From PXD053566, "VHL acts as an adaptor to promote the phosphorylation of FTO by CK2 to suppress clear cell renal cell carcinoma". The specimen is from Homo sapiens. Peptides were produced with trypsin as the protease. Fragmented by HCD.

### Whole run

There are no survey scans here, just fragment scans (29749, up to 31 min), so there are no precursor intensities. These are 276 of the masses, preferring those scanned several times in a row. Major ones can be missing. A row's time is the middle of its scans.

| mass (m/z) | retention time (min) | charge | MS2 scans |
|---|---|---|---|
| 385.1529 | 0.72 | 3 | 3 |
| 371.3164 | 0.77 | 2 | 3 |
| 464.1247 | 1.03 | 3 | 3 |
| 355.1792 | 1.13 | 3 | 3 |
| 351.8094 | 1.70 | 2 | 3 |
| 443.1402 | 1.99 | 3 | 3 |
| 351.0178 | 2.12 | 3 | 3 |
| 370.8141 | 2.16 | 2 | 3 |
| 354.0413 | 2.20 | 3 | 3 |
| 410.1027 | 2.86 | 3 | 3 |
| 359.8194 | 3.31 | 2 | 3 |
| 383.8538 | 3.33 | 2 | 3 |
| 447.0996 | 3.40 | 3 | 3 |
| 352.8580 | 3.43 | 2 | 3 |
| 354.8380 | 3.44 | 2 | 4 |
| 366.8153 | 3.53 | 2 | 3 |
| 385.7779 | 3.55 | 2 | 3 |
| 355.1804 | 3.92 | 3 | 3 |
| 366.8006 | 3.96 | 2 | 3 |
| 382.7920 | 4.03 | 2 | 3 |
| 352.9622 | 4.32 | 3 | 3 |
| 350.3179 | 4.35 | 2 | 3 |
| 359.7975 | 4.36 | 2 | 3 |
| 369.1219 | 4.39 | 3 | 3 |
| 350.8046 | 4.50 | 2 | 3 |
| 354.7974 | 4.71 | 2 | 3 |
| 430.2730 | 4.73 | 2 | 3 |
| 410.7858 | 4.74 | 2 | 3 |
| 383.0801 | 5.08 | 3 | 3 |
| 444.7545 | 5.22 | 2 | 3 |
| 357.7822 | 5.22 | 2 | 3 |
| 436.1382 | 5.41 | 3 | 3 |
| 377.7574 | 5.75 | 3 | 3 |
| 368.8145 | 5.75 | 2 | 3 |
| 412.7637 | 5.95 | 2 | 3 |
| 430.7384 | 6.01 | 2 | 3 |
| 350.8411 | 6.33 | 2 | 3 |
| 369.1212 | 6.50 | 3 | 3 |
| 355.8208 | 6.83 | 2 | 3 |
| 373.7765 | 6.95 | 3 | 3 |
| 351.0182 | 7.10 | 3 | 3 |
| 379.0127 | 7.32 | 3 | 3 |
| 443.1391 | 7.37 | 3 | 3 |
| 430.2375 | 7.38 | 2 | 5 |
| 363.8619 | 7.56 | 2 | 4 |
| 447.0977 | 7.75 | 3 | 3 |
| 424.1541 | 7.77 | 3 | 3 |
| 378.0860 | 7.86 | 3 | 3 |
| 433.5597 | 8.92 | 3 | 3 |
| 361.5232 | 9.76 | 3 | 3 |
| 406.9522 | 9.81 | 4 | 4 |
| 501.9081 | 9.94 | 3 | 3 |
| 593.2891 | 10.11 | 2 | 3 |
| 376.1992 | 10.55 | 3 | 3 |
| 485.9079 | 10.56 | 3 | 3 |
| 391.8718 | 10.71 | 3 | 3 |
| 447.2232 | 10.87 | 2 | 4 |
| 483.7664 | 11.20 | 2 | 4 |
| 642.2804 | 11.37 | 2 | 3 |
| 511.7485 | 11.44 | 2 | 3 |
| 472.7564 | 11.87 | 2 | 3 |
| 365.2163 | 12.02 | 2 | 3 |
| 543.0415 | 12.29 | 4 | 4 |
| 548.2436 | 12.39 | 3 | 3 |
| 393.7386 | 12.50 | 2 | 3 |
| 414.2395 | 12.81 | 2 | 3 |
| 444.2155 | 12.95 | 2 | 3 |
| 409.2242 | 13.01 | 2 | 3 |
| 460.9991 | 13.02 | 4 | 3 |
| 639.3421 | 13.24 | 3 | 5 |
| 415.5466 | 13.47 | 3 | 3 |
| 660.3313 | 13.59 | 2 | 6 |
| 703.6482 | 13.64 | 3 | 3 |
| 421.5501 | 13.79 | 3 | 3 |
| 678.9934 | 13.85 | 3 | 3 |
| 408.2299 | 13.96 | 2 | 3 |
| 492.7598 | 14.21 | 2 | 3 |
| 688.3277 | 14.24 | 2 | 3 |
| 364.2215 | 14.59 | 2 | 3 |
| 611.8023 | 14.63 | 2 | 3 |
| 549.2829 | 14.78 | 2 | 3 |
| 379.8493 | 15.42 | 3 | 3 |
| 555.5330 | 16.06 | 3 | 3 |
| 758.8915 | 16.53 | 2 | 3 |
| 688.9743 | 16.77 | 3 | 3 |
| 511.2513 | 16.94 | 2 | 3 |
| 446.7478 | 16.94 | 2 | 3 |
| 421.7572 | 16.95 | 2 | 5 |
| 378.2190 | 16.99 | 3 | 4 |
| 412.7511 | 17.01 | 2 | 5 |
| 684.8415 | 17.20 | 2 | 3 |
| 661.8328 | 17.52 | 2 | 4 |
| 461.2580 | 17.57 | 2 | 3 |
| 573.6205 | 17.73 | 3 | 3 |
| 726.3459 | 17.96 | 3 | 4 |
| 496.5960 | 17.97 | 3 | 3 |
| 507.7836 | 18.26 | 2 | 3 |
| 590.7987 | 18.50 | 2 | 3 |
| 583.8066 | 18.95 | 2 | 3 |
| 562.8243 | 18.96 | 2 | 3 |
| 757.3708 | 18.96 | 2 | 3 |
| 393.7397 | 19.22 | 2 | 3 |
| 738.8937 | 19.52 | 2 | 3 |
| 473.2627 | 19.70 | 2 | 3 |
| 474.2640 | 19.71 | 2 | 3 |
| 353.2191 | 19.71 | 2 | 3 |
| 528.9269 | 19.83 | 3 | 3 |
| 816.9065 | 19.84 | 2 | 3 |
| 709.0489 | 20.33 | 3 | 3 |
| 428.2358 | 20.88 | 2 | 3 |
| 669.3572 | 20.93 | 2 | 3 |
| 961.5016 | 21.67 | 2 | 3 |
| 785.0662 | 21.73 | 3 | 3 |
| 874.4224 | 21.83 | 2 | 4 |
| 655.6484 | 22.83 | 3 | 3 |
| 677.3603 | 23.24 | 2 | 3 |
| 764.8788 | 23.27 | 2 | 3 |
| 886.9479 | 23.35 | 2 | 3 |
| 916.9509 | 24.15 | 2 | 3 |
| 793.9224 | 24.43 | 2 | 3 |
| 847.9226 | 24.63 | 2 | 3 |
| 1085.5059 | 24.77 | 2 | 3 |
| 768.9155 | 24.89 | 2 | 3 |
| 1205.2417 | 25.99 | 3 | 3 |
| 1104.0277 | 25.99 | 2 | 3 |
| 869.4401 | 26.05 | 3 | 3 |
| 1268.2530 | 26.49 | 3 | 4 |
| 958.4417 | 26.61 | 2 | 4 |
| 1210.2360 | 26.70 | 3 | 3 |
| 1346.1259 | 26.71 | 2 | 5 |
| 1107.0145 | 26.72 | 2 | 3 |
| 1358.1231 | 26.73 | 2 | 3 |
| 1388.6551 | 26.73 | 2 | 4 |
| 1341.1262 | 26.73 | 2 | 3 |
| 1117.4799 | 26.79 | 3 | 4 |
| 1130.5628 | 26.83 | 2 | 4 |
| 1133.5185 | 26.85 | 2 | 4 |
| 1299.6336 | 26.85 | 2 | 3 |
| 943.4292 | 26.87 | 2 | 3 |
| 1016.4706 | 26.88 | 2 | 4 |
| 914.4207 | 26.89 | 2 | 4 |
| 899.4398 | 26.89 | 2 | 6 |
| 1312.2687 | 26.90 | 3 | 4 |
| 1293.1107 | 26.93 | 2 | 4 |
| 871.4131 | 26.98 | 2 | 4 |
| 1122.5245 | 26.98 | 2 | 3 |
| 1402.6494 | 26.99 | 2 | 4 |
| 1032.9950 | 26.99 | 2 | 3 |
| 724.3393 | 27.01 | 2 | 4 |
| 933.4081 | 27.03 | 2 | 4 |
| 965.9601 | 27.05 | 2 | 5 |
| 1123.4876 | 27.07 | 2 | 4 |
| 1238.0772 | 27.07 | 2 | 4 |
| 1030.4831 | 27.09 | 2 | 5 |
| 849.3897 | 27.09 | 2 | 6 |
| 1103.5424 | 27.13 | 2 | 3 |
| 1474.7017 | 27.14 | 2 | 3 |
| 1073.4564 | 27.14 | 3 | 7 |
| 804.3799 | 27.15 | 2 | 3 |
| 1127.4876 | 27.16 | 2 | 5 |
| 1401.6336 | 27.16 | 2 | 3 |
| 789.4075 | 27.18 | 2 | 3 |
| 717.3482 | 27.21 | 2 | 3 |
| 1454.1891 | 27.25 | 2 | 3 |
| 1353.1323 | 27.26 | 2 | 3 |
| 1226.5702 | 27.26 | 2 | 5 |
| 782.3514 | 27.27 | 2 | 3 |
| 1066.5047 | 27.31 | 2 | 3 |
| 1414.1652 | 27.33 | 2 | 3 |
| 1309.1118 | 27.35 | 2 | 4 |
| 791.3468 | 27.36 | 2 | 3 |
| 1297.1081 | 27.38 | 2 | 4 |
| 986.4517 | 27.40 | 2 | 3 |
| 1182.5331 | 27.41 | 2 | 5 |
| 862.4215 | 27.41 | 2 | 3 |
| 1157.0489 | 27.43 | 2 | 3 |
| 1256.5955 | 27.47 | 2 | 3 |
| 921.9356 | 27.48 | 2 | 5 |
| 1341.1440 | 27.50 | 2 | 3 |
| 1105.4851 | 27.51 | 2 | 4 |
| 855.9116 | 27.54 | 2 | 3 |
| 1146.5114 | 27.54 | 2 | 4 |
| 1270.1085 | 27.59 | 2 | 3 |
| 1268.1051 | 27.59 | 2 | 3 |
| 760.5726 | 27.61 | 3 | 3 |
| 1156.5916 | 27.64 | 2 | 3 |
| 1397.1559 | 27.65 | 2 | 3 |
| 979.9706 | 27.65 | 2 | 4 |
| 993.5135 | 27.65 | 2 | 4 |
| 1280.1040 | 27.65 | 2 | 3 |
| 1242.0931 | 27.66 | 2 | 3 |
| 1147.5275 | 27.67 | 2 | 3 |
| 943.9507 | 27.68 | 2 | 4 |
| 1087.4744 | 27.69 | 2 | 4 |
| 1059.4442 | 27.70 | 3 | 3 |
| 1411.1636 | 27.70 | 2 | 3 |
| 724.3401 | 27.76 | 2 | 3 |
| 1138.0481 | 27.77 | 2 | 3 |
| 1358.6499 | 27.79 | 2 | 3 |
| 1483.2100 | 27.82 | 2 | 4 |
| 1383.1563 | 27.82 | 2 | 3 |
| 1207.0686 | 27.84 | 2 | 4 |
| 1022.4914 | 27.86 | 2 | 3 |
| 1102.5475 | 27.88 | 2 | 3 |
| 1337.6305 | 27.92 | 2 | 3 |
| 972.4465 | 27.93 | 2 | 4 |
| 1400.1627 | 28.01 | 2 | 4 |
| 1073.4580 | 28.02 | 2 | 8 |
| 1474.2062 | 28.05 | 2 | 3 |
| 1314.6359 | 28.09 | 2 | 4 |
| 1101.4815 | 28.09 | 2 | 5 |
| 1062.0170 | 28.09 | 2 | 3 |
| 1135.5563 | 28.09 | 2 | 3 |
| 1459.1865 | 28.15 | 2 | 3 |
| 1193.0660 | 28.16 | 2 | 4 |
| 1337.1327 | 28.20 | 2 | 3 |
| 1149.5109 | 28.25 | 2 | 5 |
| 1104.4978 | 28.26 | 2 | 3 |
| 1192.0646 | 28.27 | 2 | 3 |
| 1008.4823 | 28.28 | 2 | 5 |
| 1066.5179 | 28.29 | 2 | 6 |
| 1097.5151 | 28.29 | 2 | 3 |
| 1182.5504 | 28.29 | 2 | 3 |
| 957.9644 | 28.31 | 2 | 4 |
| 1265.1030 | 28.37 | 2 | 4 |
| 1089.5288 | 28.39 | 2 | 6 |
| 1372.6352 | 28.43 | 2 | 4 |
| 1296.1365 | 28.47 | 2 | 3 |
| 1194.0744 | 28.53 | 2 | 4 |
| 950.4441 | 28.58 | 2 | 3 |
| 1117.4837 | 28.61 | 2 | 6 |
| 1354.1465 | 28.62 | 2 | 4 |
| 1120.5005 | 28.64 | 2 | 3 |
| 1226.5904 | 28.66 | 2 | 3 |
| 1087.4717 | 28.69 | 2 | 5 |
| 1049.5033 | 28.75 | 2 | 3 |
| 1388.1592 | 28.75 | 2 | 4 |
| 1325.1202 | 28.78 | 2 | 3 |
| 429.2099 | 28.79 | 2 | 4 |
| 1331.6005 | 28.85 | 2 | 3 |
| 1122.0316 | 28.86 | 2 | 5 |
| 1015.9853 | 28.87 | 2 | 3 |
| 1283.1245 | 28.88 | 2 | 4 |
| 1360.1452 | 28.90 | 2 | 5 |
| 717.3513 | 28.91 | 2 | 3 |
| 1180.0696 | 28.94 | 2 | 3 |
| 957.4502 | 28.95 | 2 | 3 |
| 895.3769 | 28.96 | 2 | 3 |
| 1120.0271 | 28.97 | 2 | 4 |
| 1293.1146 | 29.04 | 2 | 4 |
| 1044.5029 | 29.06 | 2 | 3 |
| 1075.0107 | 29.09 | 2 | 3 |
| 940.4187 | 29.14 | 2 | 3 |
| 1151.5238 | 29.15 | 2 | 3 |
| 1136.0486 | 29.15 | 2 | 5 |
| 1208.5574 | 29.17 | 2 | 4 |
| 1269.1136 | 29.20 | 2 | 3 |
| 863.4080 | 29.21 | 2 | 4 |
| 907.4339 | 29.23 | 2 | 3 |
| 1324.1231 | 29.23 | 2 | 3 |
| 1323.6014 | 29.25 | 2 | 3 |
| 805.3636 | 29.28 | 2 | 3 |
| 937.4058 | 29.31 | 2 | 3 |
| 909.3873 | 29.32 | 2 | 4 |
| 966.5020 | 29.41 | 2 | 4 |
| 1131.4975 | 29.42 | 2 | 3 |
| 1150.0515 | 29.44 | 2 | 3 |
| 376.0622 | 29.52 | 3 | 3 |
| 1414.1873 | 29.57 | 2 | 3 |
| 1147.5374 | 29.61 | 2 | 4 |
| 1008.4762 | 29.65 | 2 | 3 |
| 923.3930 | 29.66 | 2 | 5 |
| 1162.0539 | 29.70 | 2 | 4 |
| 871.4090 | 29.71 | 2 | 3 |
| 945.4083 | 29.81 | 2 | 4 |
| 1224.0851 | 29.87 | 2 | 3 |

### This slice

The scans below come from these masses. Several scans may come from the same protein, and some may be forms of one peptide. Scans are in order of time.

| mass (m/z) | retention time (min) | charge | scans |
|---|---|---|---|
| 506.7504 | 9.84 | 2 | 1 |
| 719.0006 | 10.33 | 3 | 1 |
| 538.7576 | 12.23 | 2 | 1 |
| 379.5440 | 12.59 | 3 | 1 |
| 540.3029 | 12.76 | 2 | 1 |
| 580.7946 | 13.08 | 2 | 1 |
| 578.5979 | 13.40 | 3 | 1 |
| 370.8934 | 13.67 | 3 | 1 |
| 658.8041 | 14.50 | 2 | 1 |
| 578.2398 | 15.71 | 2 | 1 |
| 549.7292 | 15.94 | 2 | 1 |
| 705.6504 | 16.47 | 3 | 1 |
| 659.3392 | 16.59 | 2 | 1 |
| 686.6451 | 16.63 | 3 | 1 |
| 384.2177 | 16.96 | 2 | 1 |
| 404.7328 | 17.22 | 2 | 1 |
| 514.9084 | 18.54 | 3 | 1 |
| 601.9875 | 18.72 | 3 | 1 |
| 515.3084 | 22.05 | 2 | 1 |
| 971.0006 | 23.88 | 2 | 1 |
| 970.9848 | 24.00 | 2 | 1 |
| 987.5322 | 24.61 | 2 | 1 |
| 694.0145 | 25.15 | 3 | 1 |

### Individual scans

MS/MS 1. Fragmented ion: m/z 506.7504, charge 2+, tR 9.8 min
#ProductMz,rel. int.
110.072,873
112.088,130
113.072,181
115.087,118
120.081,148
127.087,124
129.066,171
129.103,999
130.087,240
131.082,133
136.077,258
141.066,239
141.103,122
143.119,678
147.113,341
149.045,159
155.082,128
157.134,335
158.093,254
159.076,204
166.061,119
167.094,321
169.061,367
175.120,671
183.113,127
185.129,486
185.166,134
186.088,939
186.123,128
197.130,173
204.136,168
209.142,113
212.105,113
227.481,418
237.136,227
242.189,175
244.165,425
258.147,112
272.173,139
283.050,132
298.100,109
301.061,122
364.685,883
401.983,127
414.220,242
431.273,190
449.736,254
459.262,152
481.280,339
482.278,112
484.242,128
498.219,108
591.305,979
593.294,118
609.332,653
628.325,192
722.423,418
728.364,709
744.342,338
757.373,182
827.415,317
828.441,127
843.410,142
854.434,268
Ion assignments:
ion	m/z
y1	147.113
y2	244.165
y6	628.325
y7	757.373
y8	854.434
b1	159.076
y1-H2O	129.103
y1-NH3	130.087
a1	131.082
Call: [Carbamidomethyl]-TPEASPEPK
P(correct): 40%
Close rivals: none of these (60%)

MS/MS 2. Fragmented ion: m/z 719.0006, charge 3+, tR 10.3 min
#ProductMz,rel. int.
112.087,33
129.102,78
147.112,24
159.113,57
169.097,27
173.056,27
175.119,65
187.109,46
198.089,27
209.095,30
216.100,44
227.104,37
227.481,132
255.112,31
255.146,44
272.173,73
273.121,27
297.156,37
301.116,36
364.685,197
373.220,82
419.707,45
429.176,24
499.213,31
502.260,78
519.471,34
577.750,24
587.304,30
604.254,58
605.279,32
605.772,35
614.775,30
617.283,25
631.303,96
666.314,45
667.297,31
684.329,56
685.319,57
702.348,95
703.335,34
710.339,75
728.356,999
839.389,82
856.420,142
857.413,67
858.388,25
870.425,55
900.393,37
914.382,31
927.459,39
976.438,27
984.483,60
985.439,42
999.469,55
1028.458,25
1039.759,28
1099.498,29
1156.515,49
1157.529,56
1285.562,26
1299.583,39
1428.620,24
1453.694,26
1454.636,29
Ion assignments:
ion	m/z
y1	175.119
y2	272.173
y3	373.220
y4	502.260
y5	631.303
y6	728.356
y6^2	364.685
y7	856.420
y8	927.459
y9	984.483
y10	1099.498
y11	1156.515
y12	1285.562
y20^2	1028.458
b2	187.109
b6	587.304
b7	702.348
b9	870.425
b10	999.469
b13^2	614.775
b14	1299.583
y2-NH3	255.146
y6-H2O	710.339
y7-NH3	839.389
y7-H2O^2	419.707
y19-NH3^2	976.438
b2-H2O	169.097
b3-H2O	297.156
b7-H2O	684.329
b7-NH3	685.319
b12-NH3^2	577.750
b13-H2O^2	605.772
a2	159.113
internal GD	173.056
internal SQ-H2O	198.089
internal SQ	216.100
internal PE	227.104
internal SQG	273.121
internal GDGA	301.116
imm(R-NH3)	112.087
Call: VSQGSKDPAEGDGAQPEETPR
P(correct): 99%

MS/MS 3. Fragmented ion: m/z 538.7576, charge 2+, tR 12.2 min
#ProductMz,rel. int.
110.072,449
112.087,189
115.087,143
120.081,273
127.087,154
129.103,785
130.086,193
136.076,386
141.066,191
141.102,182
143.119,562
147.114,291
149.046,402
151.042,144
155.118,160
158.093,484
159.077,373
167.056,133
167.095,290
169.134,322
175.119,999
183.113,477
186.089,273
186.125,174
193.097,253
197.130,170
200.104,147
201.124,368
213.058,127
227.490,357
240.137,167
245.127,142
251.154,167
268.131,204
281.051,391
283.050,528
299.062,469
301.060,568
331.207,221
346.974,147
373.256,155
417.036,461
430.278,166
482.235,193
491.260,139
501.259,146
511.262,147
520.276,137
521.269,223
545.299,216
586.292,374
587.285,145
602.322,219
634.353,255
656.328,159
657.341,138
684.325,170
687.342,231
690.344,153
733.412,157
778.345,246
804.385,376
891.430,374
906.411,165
Ion assignments:
ion	m/z
y1	175.119
y4	586.292
y5	687.342
y7	891.430
b2	186.089
a2	158.093
imm(R-NH3)	112.087
imm(F)	120.081
Call: NAGFTPQE[Carbamidomethyl]R
P(correct): 65%
Close rivals: none of these (35%)

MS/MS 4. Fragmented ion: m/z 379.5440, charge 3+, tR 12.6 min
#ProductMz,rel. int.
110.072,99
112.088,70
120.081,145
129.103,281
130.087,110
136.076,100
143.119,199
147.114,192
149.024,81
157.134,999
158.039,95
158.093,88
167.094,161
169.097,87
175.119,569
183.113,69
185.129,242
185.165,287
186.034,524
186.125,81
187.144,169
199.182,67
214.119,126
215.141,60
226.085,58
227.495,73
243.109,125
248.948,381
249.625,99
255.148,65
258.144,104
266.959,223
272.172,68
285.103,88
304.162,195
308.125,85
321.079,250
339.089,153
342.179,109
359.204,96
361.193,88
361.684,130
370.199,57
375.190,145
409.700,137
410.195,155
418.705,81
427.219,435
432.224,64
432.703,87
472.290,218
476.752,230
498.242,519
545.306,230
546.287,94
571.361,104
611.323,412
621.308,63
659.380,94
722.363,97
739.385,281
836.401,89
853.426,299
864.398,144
Ion assignments:
ion	m/z
y1	175.119
y2	304.162
y3	498.242
y3^2	249.625
y4	611.323
y5	739.385
y5^2	370.199
y6	853.426
y6^2	427.219
y7^2	476.752
b2	185.129
y1-NH3	158.093
y5-NH3	722.363
y5-H2O^2	361.193
y5-NH3^2	361.684
y6-NH3	836.401
y6-NH3^2	418.705
a2	157.134
internal VN-CO	186.125
internal VN	214.119
internal NQ	243.109
internal VNQ	342.179
imm(H)	110.072
imm(R-NH3)	112.088
Call: ALVNQLH[Carbamidomethyl]ER
P(correct): 75%
Close rivals: none of these (25%)

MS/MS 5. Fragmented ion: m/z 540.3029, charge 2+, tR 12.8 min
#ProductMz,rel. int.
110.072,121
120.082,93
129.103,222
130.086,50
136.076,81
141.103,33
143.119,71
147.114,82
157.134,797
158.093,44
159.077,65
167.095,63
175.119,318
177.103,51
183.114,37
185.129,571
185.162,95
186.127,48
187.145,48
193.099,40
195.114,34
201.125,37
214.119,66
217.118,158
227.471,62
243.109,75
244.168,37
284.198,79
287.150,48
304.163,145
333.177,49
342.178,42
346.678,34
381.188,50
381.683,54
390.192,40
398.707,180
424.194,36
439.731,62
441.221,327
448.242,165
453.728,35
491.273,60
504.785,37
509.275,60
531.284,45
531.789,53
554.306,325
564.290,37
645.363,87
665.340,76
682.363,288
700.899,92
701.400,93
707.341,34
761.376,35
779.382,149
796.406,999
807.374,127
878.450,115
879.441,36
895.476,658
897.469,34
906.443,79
Ion assignments:
ion	m/z
y1	175.119
y2	304.163
y3	441.221
y4	554.306
y5	682.363
y6	796.406
y6^2	398.707
y7	895.476
y7^2	448.242
y8^2	504.785
b2	185.129
b3	284.198
y1-NH3	158.093
y3-NH3	424.194
y5-NH3	665.340
y6-NH3	779.382
y6-NH3^2	390.192
y7-NH3	878.450
y7-NH3^2	439.731
b5-NH3	509.275
a2	157.134
parent-NH3^2	531.789
internal VN	214.119
internal NQ	243.109
internal VNQ	342.178
imm(H)	110.072
Call: ALVNQLHER
P(correct): 99%

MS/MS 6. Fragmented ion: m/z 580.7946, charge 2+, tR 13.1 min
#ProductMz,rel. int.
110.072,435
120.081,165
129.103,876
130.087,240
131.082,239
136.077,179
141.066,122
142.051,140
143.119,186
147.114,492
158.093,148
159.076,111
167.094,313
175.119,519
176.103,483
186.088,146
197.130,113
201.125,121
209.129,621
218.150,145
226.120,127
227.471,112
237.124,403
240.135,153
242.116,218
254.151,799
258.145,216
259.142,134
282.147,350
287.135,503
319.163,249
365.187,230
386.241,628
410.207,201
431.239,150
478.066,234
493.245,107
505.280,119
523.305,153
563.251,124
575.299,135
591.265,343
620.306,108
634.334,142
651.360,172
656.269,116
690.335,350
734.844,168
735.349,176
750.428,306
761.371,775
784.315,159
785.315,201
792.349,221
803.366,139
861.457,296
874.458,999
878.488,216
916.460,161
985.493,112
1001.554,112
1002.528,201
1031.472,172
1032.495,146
Ion assignments:
ion	m/z
y1	175.119
y3	431.239
y4	591.265
y5	690.335
y6	761.371
y7	874.458
y8	1002.528
b1	159.076
b2	287.135
y1-NH3	158.093
y8-NH3	985.493
y8-NH3^2	493.245
a1	131.082
a2	259.142
Call: [Carbamidomethyl]-TQLAVC[Carbamidomethyl]QQR
P(correct): 80%
Close rivals: none of these (20%)

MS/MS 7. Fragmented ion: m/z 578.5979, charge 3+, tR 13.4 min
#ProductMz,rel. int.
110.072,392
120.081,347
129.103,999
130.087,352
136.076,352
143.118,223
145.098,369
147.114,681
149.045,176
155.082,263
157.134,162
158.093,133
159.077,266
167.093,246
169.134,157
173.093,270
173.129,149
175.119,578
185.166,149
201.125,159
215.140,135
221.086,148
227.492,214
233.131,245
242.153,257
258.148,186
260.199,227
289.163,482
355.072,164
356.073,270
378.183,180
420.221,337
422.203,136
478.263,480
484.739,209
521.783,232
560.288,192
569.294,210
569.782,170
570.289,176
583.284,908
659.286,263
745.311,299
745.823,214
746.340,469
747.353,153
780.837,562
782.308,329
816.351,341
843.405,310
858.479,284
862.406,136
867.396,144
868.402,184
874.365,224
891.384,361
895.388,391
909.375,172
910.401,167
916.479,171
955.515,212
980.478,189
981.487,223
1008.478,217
Ion assignments:
ion	m/z
y1	175.119
y4	420.221
y5	583.284
y6	746.340
y7	843.405
y7^2	422.203
b7	891.384
y1-NH3	158.093
b7-NH3	874.365
parent^2	867.396
imm(F)	120.081
imm(Y)	136.076
Call: KFEEE[Carbamidomethyl]GNPYYSSAR
P(correct): 15%
Close rivals: KFEE[Carbamidomethyl]EGNPYYSSAR (15%); KFE[Carbamidomethyl]EEGNPYYSSAR (10%); none of these (60%)

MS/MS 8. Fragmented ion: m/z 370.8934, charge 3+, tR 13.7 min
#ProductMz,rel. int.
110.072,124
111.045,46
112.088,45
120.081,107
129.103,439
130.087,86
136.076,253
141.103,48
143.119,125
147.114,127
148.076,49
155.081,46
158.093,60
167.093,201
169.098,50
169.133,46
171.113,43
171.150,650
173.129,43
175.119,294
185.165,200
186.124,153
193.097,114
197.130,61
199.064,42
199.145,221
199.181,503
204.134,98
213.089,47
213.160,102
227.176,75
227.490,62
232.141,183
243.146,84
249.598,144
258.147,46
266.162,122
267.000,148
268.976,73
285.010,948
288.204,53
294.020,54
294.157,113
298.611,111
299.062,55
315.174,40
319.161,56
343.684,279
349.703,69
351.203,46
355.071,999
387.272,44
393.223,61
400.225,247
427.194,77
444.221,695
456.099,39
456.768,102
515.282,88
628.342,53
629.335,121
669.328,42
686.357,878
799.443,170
Ion assignments:
ion	m/z
y1	175.119
y3	444.221
y5	629.335
y5^2	315.174
y6	686.357
y6^2	343.684
y7	799.443
y7^2	400.225
y8^2	456.768
b2	199.145
y1-NH3	158.093
y3-NH3	427.194
y6-NH3	669.328
a2	171.150
internal GGK	243.146
imm(R-NH3)	112.088
Call: VVLIGGKPD[Carbamidomethyl]R
P(correct): 75%
Close rivals: none of these (25%)

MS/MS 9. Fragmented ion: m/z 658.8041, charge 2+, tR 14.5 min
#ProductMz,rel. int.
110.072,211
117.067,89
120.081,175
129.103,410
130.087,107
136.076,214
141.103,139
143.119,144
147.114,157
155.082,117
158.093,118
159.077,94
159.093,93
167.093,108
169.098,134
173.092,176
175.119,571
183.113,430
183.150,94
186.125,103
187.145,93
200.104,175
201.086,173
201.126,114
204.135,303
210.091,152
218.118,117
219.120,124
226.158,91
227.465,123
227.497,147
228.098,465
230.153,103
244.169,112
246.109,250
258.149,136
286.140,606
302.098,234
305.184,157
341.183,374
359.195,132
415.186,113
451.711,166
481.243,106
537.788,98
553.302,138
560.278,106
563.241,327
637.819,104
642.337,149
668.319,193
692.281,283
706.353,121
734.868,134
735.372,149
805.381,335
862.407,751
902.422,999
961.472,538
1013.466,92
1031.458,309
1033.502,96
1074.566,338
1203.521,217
Ion assignments:
ion	m/z
y1	175.119
y5	563.241
y6	692.281
y7	805.381
y8	902.422
y8^2	451.711
y9	1031.458
y10	1203.521
b2	286.140
b3	415.186
y1-NH3	158.093
y9-H2O	1013.466
a2	258.149
Call: ID[Carbamidomethyl]EPLEGSEDR
P(correct): 85%
Close rivals: none of these (15%)

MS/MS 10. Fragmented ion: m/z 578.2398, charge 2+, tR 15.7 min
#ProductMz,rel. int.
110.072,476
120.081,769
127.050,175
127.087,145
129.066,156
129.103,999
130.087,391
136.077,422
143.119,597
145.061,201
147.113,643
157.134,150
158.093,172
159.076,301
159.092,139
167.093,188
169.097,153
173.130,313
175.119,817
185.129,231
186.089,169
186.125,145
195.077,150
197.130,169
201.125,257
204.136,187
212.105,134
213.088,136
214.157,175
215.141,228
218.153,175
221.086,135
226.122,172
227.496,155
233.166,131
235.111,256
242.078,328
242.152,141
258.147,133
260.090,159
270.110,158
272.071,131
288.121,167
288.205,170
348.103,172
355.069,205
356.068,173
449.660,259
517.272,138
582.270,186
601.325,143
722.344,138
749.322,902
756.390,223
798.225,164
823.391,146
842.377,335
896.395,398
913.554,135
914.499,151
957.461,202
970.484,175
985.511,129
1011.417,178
Ion assignments:
ion	m/z
y1	175.119
y2	288.205
y5	749.322
y6	896.395
y7	1011.417
b2	145.061
b3	260.090
y1-NH3	158.093
b2-H2O	127.050
b3-H2O	242.078
imm(F)	120.081
Call: GSDFD[Carbamidomethyl]C[Carbamidomethyl]ELR
P(correct): 50%
Close rivals: GSDFDC[Carbamidomethyl]E[Carbamidomethyl]LR (25%); none of these (25%)

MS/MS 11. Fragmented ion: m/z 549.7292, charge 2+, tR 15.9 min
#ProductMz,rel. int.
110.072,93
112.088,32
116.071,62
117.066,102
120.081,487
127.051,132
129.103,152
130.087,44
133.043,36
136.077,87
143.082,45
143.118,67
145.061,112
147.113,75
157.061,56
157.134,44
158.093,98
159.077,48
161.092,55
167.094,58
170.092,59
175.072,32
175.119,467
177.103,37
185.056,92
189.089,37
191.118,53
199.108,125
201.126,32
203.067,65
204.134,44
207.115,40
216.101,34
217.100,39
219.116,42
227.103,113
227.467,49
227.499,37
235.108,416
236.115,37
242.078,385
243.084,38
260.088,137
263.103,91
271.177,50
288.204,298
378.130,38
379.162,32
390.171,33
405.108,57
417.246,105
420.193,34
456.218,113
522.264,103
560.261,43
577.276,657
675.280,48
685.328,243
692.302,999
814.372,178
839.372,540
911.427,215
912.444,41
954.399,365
Ion assignments:
ion	m/z
y1	175.119
y2	288.204
y3	417.246
y4	577.276
y5	692.302
y6	839.372
y6^2	420.193
y7	954.399
b2	145.061
b3	260.088
y1-NH3	158.093
y2-NH3	271.177
y5-NH3	675.280
b2-H2O	127.051
b3-H2O	242.078
a2	117.066
internal SD-CO	175.072
internal SD-H2O	185.056
internal SD	203.067
internal DF-CO	235.108
internal DF	263.103
internal DFD	378.130
internal DC[Carbamidomethyl]E	405.108
imm(R-NH3)	112.088
imm(F)	120.081
imm(C(cam))	133.043
Call: GSDFDC[Carbamidomethyl]ELR
P(correct): 99%

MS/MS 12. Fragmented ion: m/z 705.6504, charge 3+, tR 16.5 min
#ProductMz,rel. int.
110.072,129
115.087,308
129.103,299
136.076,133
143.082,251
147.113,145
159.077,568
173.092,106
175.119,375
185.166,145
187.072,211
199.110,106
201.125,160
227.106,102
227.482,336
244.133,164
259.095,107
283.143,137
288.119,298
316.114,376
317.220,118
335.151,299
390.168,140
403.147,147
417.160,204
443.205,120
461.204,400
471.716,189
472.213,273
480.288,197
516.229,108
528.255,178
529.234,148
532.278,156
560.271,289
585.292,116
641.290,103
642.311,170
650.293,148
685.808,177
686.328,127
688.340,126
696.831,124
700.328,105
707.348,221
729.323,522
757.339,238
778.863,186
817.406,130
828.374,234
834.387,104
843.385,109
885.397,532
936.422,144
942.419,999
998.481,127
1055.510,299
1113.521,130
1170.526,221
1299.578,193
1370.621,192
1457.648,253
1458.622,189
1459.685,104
Ion assignments:
ion	m/z
y1	175.119
y2	335.151
y3	472.213
y4	585.292
y5	757.339
y6	828.374
y7	885.397
y7^2	443.205
y8	942.419
y8^2	471.716
y9	1055.510
y9^2	528.255
y10	1170.526
y11	1299.578
y11^2	650.293
y12	1370.621
y12^2	685.808
y13	1457.648
y13^2	729.323
y14^2	778.863
y15^2	843.385
y17^2	936.422
b2	143.082
b3	244.133
y11-H2O^2	641.290
y15-H2O^2	834.387
b4-H2O	283.143
a2	115.087
internal TG	159.077
internal AT	173.092
internal GE	187.072
internal EE	259.095
internal TGE	288.119
internal GEE	316.114
internal SAED	403.147
internal TGEE	417.160
imm(H)	110.072
Call: AATGEEVSAEDLGGAD[Carbamidomethyl]LHC[Carbamidomethyl]R
P(correct): 50%
Close rivals: AATGEEVSAEDLGGADLH[Carbamidomethyl]C[Carbamidomethyl]R (25%); none of these (25%)

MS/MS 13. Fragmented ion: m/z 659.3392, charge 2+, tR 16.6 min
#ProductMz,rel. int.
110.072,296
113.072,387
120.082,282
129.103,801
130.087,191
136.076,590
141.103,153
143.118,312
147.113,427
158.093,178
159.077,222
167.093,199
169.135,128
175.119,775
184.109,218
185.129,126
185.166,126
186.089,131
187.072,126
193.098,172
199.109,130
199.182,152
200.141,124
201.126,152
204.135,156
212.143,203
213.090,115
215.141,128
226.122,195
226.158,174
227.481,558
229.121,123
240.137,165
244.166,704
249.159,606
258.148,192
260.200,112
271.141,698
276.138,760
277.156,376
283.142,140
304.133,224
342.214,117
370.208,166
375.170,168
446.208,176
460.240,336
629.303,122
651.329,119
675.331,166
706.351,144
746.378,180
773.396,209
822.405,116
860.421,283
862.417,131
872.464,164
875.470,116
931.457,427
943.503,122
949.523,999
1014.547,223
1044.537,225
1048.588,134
Ion assignments:
ion	m/z
y1	147.113
y2	244.166
y7	773.396
y8	872.464
y9	943.503
y10	1014.547
b2	304.133
b3	375.170
b4	446.208
y1-H2O	129.103
y1-NH3	130.087
a2	276.138
Call: [Carbamidomethyl]-M[Oxidation]VAAVAC[Carbamidomethyl]AQVPK
P(correct): 70%
Close rivals: none of these (30%)

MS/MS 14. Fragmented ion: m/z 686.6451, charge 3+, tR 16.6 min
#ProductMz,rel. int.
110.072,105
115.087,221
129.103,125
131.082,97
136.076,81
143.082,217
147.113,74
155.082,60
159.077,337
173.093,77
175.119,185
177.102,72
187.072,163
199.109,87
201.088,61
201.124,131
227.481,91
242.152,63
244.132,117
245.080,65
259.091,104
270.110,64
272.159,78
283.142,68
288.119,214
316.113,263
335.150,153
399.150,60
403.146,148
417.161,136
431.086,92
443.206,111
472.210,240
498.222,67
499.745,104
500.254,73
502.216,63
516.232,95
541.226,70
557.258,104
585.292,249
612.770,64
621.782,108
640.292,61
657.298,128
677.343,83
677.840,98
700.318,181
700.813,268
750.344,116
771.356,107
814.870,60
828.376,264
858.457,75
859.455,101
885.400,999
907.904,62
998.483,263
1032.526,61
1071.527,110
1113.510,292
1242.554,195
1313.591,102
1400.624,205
Ion assignments:
ion	m/z
y1	175.119
y2	335.150
y3	472.210
y4	585.292
y5	700.318
y6	771.356
y7	828.376
y8	885.400
y8^2	443.206
y9	998.483
y9^2	499.745
y10	1113.510
y10^2	557.258
y11	1242.554
y11^2	621.782
y12	1313.591
y12^2	657.298
y13	1400.624
y13^2	700.813
y14^2	750.344
y15^2	814.870
y17^2	907.904
b2	143.082
b3	244.132
y11-H2O^2	612.770
b4-H2O	283.142
b6-H2O	541.226
b7-H2O	640.292
a2	115.087
internal TG-CO	131.082
internal AT-H2O	155.082
internal TG	159.077
internal AT	173.093
internal GE	187.072
internal AE	201.088
internal EE	259.091
internal TGE-H2O	270.110
internal TGE	288.119
internal GEE	316.113
internal SAED	403.146
internal TGEE	417.161
imm(H)	110.072
Call: AATGEEVSAEDLGGADLHC[Carbamidomethyl]R
P(correct): 99%

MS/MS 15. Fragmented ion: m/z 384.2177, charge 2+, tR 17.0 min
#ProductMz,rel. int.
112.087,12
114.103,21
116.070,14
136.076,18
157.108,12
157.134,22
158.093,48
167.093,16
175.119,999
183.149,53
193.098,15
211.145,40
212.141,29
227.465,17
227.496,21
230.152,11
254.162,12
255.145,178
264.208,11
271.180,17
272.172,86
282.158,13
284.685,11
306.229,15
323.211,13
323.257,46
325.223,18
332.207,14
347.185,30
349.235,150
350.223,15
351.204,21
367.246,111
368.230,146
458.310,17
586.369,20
Ion assignments: nothing assigned
Call: unknown

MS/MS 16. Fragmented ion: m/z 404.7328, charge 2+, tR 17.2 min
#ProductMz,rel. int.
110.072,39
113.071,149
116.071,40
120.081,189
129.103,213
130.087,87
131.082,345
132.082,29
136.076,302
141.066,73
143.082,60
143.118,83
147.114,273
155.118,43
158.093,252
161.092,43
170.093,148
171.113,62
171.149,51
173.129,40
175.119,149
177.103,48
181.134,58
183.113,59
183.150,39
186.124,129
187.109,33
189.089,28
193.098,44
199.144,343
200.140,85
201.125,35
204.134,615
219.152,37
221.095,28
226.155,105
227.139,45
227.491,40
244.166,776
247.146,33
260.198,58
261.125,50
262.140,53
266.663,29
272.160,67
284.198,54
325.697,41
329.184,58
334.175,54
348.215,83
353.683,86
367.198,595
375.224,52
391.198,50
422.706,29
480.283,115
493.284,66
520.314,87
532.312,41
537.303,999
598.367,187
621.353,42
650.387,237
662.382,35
Ion assignments:
ion	m/z
y1	147.114
y2	204.134
y3	367.198
y4	480.283
y5	537.303
y6	650.387
y6^2	325.697
b2	272.160
b3	329.184
y1-H2O	129.103
y1-NH3	130.087
y2-H2O	186.124
y2-NH3	187.109
a1	131.082
a2	244.166
internal LG-CO	143.118
internal LG	171.113
internal LGL	284.198
internal GLY	334.175
internal GLYG	391.198
imm(Y)	136.076
Call: [Carbamidomethyl]-TLGLYGK
P(correct): 85%
Close rivals: none of these (15%)

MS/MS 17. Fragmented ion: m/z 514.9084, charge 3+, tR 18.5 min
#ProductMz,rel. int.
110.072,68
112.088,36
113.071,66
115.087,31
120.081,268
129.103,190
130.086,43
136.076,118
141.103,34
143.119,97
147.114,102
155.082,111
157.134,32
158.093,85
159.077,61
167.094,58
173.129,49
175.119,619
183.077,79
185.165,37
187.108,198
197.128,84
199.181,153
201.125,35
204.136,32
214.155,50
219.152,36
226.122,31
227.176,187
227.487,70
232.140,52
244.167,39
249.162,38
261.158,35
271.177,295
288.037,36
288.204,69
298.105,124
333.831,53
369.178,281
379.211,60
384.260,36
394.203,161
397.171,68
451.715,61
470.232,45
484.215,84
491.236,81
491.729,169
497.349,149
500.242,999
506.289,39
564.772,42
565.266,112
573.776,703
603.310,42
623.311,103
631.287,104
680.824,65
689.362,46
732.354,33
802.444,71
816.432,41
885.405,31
Ion assignments:
ion	m/z
y1	175.119
y2	232.140
y3	379.211
y6^2	394.203
y7^2	451.715
y8^2	500.242
y9^2	573.776
y10^2	623.311
y11^2	680.824
b2	183.077
b3	298.105
b4	397.171
y1-NH3	158.093
y7-NH3	885.405
y8-H2O^2	491.236
y8-NH3^2	491.729
y9-H2O^2	564.772
y9-NH3^2	565.266
a2	155.082
a4	369.178
internal PDRD	484.215
imm(H)	110.072
imm(R-NH3)	112.088
imm(F)	120.081
Call: [Gln->pyro-Glu]-QADVFPDRDHFGR
P(correct): 99%

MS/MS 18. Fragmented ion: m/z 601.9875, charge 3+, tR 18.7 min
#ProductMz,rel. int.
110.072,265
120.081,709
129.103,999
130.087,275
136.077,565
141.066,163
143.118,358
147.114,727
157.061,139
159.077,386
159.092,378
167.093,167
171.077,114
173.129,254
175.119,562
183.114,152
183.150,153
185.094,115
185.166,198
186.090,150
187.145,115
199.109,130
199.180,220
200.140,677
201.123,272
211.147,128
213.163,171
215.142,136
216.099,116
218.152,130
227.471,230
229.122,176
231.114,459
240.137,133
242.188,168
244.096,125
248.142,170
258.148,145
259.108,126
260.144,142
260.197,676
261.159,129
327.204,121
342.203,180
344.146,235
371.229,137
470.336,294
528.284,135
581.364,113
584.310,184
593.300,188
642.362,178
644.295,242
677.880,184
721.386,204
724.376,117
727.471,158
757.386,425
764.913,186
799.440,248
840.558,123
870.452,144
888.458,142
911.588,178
Ion assignments:
ion	m/z
y1	147.114
y2	260.197
y3^2	187.145
y4	470.336
y6	727.471
y7	840.558
y8	911.588
y11^2	642.362
y12^2	677.880
y13^2	721.386
y14^2	764.913
y1-H2O	129.103
y1-NH3	130.087
y2-H2O	242.188
y5-H2O	581.364
b2-NH3	259.108
a2	248.142
internal LKE	371.229
imm(F)	120.081
Call: QFSSAD[Carbamidomethyl]EAALKEPIIK
P(correct): 45%
Close rivals: QFSSADE[Carbamidomethyl]AALKEPIIK (25%); none of these (30%)

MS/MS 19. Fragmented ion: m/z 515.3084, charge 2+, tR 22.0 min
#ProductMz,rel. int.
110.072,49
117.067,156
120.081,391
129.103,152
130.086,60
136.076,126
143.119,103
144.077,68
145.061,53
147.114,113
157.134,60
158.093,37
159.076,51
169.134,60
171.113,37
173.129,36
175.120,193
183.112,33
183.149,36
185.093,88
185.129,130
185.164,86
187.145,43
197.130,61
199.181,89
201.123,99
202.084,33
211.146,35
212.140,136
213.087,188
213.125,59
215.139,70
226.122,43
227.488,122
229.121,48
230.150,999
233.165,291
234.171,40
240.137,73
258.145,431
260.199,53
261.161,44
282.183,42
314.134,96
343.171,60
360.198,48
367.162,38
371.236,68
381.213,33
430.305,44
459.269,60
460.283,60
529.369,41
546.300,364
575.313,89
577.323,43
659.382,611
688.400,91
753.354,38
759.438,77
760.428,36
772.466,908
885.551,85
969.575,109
Ion assignments:
ion	m/z
y1	175.120
y3	360.198
y4	459.269
y5	546.300
y6	659.382
y7	772.466
y8	885.551
b1	145.061
b2	258.145
y1-NH3	158.093
y3-NH3	343.171
b2-H2O	240.137
a1	117.067
a2	230.150
internal LS-CO	173.129
internal LS-H2O	183.112
internal LS	201.123
Call: [Carbamidomethyl]-SLLLSVNAR
P(correct): 80%
Close rivals: none of these (20%)

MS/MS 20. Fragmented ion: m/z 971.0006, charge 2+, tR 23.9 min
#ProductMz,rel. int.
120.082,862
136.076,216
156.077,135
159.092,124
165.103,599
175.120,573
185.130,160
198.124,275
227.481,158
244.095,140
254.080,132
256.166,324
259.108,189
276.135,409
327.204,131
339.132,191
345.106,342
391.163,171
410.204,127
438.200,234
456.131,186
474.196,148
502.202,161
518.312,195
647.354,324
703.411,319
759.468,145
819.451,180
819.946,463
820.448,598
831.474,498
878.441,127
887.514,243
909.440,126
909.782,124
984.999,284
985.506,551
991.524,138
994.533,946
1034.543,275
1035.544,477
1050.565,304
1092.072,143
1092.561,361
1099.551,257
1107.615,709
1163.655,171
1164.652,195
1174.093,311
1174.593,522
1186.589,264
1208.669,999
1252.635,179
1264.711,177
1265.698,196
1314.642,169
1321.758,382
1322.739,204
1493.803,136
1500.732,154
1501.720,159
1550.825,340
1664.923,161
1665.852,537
Ion assignments:
ion	m/z
y1	175.120
y6	703.411
y7	831.474
y8	994.533
y9	1107.615
y10	1208.669
y11	1321.758
y12	1493.803
y13	1550.825
y14	1665.852
b2	276.135
b3	391.163
b2-NH3	259.108
internal DGD[Carbamidomethyl]	345.106
imm(F)	120.082
imm(Y)	136.076
Call: FQDGD[Carbamidomethyl]LTLYQSNTILR
P(correct): 90%

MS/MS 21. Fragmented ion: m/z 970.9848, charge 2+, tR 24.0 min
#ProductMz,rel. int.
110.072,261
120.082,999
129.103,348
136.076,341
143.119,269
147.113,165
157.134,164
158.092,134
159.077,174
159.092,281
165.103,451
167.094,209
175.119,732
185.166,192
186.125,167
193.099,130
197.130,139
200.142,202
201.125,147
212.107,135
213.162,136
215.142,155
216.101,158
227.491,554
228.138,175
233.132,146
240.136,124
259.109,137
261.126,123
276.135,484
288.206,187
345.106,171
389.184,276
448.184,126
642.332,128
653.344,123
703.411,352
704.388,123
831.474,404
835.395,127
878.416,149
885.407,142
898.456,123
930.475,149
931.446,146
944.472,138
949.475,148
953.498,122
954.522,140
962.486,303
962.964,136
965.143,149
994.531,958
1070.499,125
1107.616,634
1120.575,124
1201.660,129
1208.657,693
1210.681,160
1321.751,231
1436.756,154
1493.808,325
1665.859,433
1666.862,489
The same precursor as scan 20 and at about the same time. A modification may sit on another residue here, which would move the fragments between the two sites. The peaks in common include scan 20's y1, y6, y7, y8, y9, y10, y11 and y14.
Ion assignments:
ion	m/z
y1	175.119
y2	288.206
y6	703.411
y7	831.474
y8	994.531
y9	1107.616
y10	1208.657
y11	1321.751
y13	1493.808
y14	1665.859
b2	276.135
b3	448.184
y1-NH3	158.092
b2-NH3	259.109
parent-NH3^2	962.486
internal D[Carbamidomethyl]GD	345.106
imm(F)	120.082
imm(Y)	136.076
y14+i	1666.862
Call: FQD[Carbamidomethyl]GDLTLYQSNTILR
P(correct): 70%
Close rivals: none of these (30%)

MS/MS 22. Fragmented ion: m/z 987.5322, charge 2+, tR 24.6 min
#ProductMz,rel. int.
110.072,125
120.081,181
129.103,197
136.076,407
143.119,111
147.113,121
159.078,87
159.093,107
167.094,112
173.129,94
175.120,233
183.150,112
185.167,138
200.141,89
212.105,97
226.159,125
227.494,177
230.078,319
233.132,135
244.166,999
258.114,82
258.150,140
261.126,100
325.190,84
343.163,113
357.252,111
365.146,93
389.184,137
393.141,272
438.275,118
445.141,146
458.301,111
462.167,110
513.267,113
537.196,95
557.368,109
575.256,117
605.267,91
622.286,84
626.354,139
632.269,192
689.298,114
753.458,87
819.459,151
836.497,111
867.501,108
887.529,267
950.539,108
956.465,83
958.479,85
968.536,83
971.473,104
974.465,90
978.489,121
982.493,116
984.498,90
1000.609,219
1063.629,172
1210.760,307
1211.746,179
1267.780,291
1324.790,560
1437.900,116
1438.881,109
Ion assignments:
ion	m/z
y1	147.113
y2	244.166
y3	357.252
y4	458.301
y5	557.368
y8	887.529
y9	1000.609
y11	1210.760
y12	1267.780
y13	1324.790
b4	365.146
b5	537.196
b10	974.465
y1-H2O	129.103
b6-H2O	632.269
b7-H2O	689.298
b10-H2O	956.465
internal GGP	212.105
internal GD[Carbamidomethyl]	230.078
internal LGGP	325.190
internal GD[Carbamidomethyl]L	343.163
internal YGD[Carbamidomethyl]	393.141
imm(Y)	136.076
Call: GSYGD[Carbamidomethyl]LGGPIITTQVTIPK
P(correct): 60%
Close rivals: [Carbamidomethyl]-GSYGDLGGPIITTQVTIPK (10%); none of these (30%)

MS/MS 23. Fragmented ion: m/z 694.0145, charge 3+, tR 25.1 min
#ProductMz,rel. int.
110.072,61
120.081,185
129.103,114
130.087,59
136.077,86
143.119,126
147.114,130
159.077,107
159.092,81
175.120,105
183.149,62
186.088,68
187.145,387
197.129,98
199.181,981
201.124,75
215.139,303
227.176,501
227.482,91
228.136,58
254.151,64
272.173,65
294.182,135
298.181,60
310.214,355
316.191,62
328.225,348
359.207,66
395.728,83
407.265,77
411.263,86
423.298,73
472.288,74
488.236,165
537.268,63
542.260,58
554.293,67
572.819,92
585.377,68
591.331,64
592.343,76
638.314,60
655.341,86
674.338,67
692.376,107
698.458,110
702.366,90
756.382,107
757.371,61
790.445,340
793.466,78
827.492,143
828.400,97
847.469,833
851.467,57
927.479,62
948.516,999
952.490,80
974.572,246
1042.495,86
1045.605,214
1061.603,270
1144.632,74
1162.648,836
Ion assignments: nothing assigned
Call: no confident match

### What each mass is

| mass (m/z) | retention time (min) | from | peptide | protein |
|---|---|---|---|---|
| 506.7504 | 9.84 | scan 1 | [Carbamidomethyl]-TPEASPEPK (only a guess) | PSMD1, if the peptide is right |
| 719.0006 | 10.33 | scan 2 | VSQGSKDPAEGDGAQPEETPR | GANAB |
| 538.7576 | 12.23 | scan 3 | NAGFTPQE[Carbamidomethyl]R (uncertain) | APEX1, if the peptide is right |
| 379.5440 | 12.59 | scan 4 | ALVNQLH[Carbamidomethyl]ER (uncertain) | MCCC2, if the peptide is right |
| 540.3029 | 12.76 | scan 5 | ALVNQLHER | MCCC2 |
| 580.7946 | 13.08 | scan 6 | [Carbamidomethyl]-TQLAVC[Carbamidomethyl]QQR (uncertain) | FKBP4, if the peptide is right |
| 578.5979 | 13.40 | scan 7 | KFEEE[Carbamidomethyl]GNPYYSSAR (only a guess) | MCCC2, if the peptide is right |
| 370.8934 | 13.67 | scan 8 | VVLIGGKPD[Carbamidomethyl]R (uncertain) | HNRNPK, if the peptide is right |
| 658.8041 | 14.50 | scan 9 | ID[Carbamidomethyl]EPLEGSEDR | HNRNPK |
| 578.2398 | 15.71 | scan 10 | GSDFD[Carbamidomethyl]C[Carbamidomethyl]ELR (only a guess) | HNRNPK, if the peptide is right |
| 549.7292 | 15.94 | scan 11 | GSDFDC[Carbamidomethyl]ELR | HNRNPK |
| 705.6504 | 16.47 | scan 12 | AATGEEVSAEDLGGAD[Carbamidomethyl]LHC[Carbamidomethyl]R (only a guess) | MCCC2, if the peptide is right |
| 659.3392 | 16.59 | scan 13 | [Carbamidomethyl]-M[Oxidation]VAAVAC[Carbamidomethyl]AQVPK (uncertain) | MCCC2, if the peptide is right |
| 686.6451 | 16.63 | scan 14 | AATGEEVSAEDLGGADLHC[Carbamidomethyl]R | MCCC2 |
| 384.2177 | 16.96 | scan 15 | unknown | - |
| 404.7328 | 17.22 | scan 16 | [Carbamidomethyl]-TLGLYGK | GSTP1 (or a close relative) |
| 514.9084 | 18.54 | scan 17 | [Gln->pyro-Glu]-QADVFPDRDHFGR | MCCC2 |
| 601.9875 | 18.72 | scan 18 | QFSSAD[Carbamidomethyl]EAALKEPIIK (only a guess) | MCCC2, if the peptide is right |
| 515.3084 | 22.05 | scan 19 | [Carbamidomethyl]-SLLLSVNAR (uncertain) | GANAB, if the peptide is right |
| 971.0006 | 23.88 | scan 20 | FQDGD[Carbamidomethyl]LTLYQSNTILR | GSTP1 |
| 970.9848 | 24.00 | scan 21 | FQD[Carbamidomethyl]GDLTLYQSNTILR (uncertain) | GSTP1, if the peptide is right |
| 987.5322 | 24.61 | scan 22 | GSYGD[Carbamidomethyl]LGGPIITTQVTIPK (uncertain) | HNRNPK, if the peptide is right |
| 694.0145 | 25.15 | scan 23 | unknown | - |

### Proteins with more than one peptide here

- Scans 5, 14 and 17: 3 peptides of Methylcrotonoyl-CoA carboxylase beta chain, mitochondrial (MCCC2, Q9HCC0). These scans cover residues 51-59, 181-193 and 249-268 of its 563 residues. Scans 4, 7, 12, 13 and 18 may belong here too.
- Scans 9 and 11: 2 peptides of Heterogeneous nuclear ribonucleoprotein K (HNRNPK, P61978). These scans cover residues 140-148 and 423-433 of its 463 residues. Scans 8, 10 and 22 may belong here too.
- Scans 16 and 20: 2 peptides of Glutathione S-transferase P (GSTP1, P09211). These scans cover residues 56-71 and 76-82 of its 210 residues. 1 of the peptides could also come from a close relative. Scan 21 may belong here too.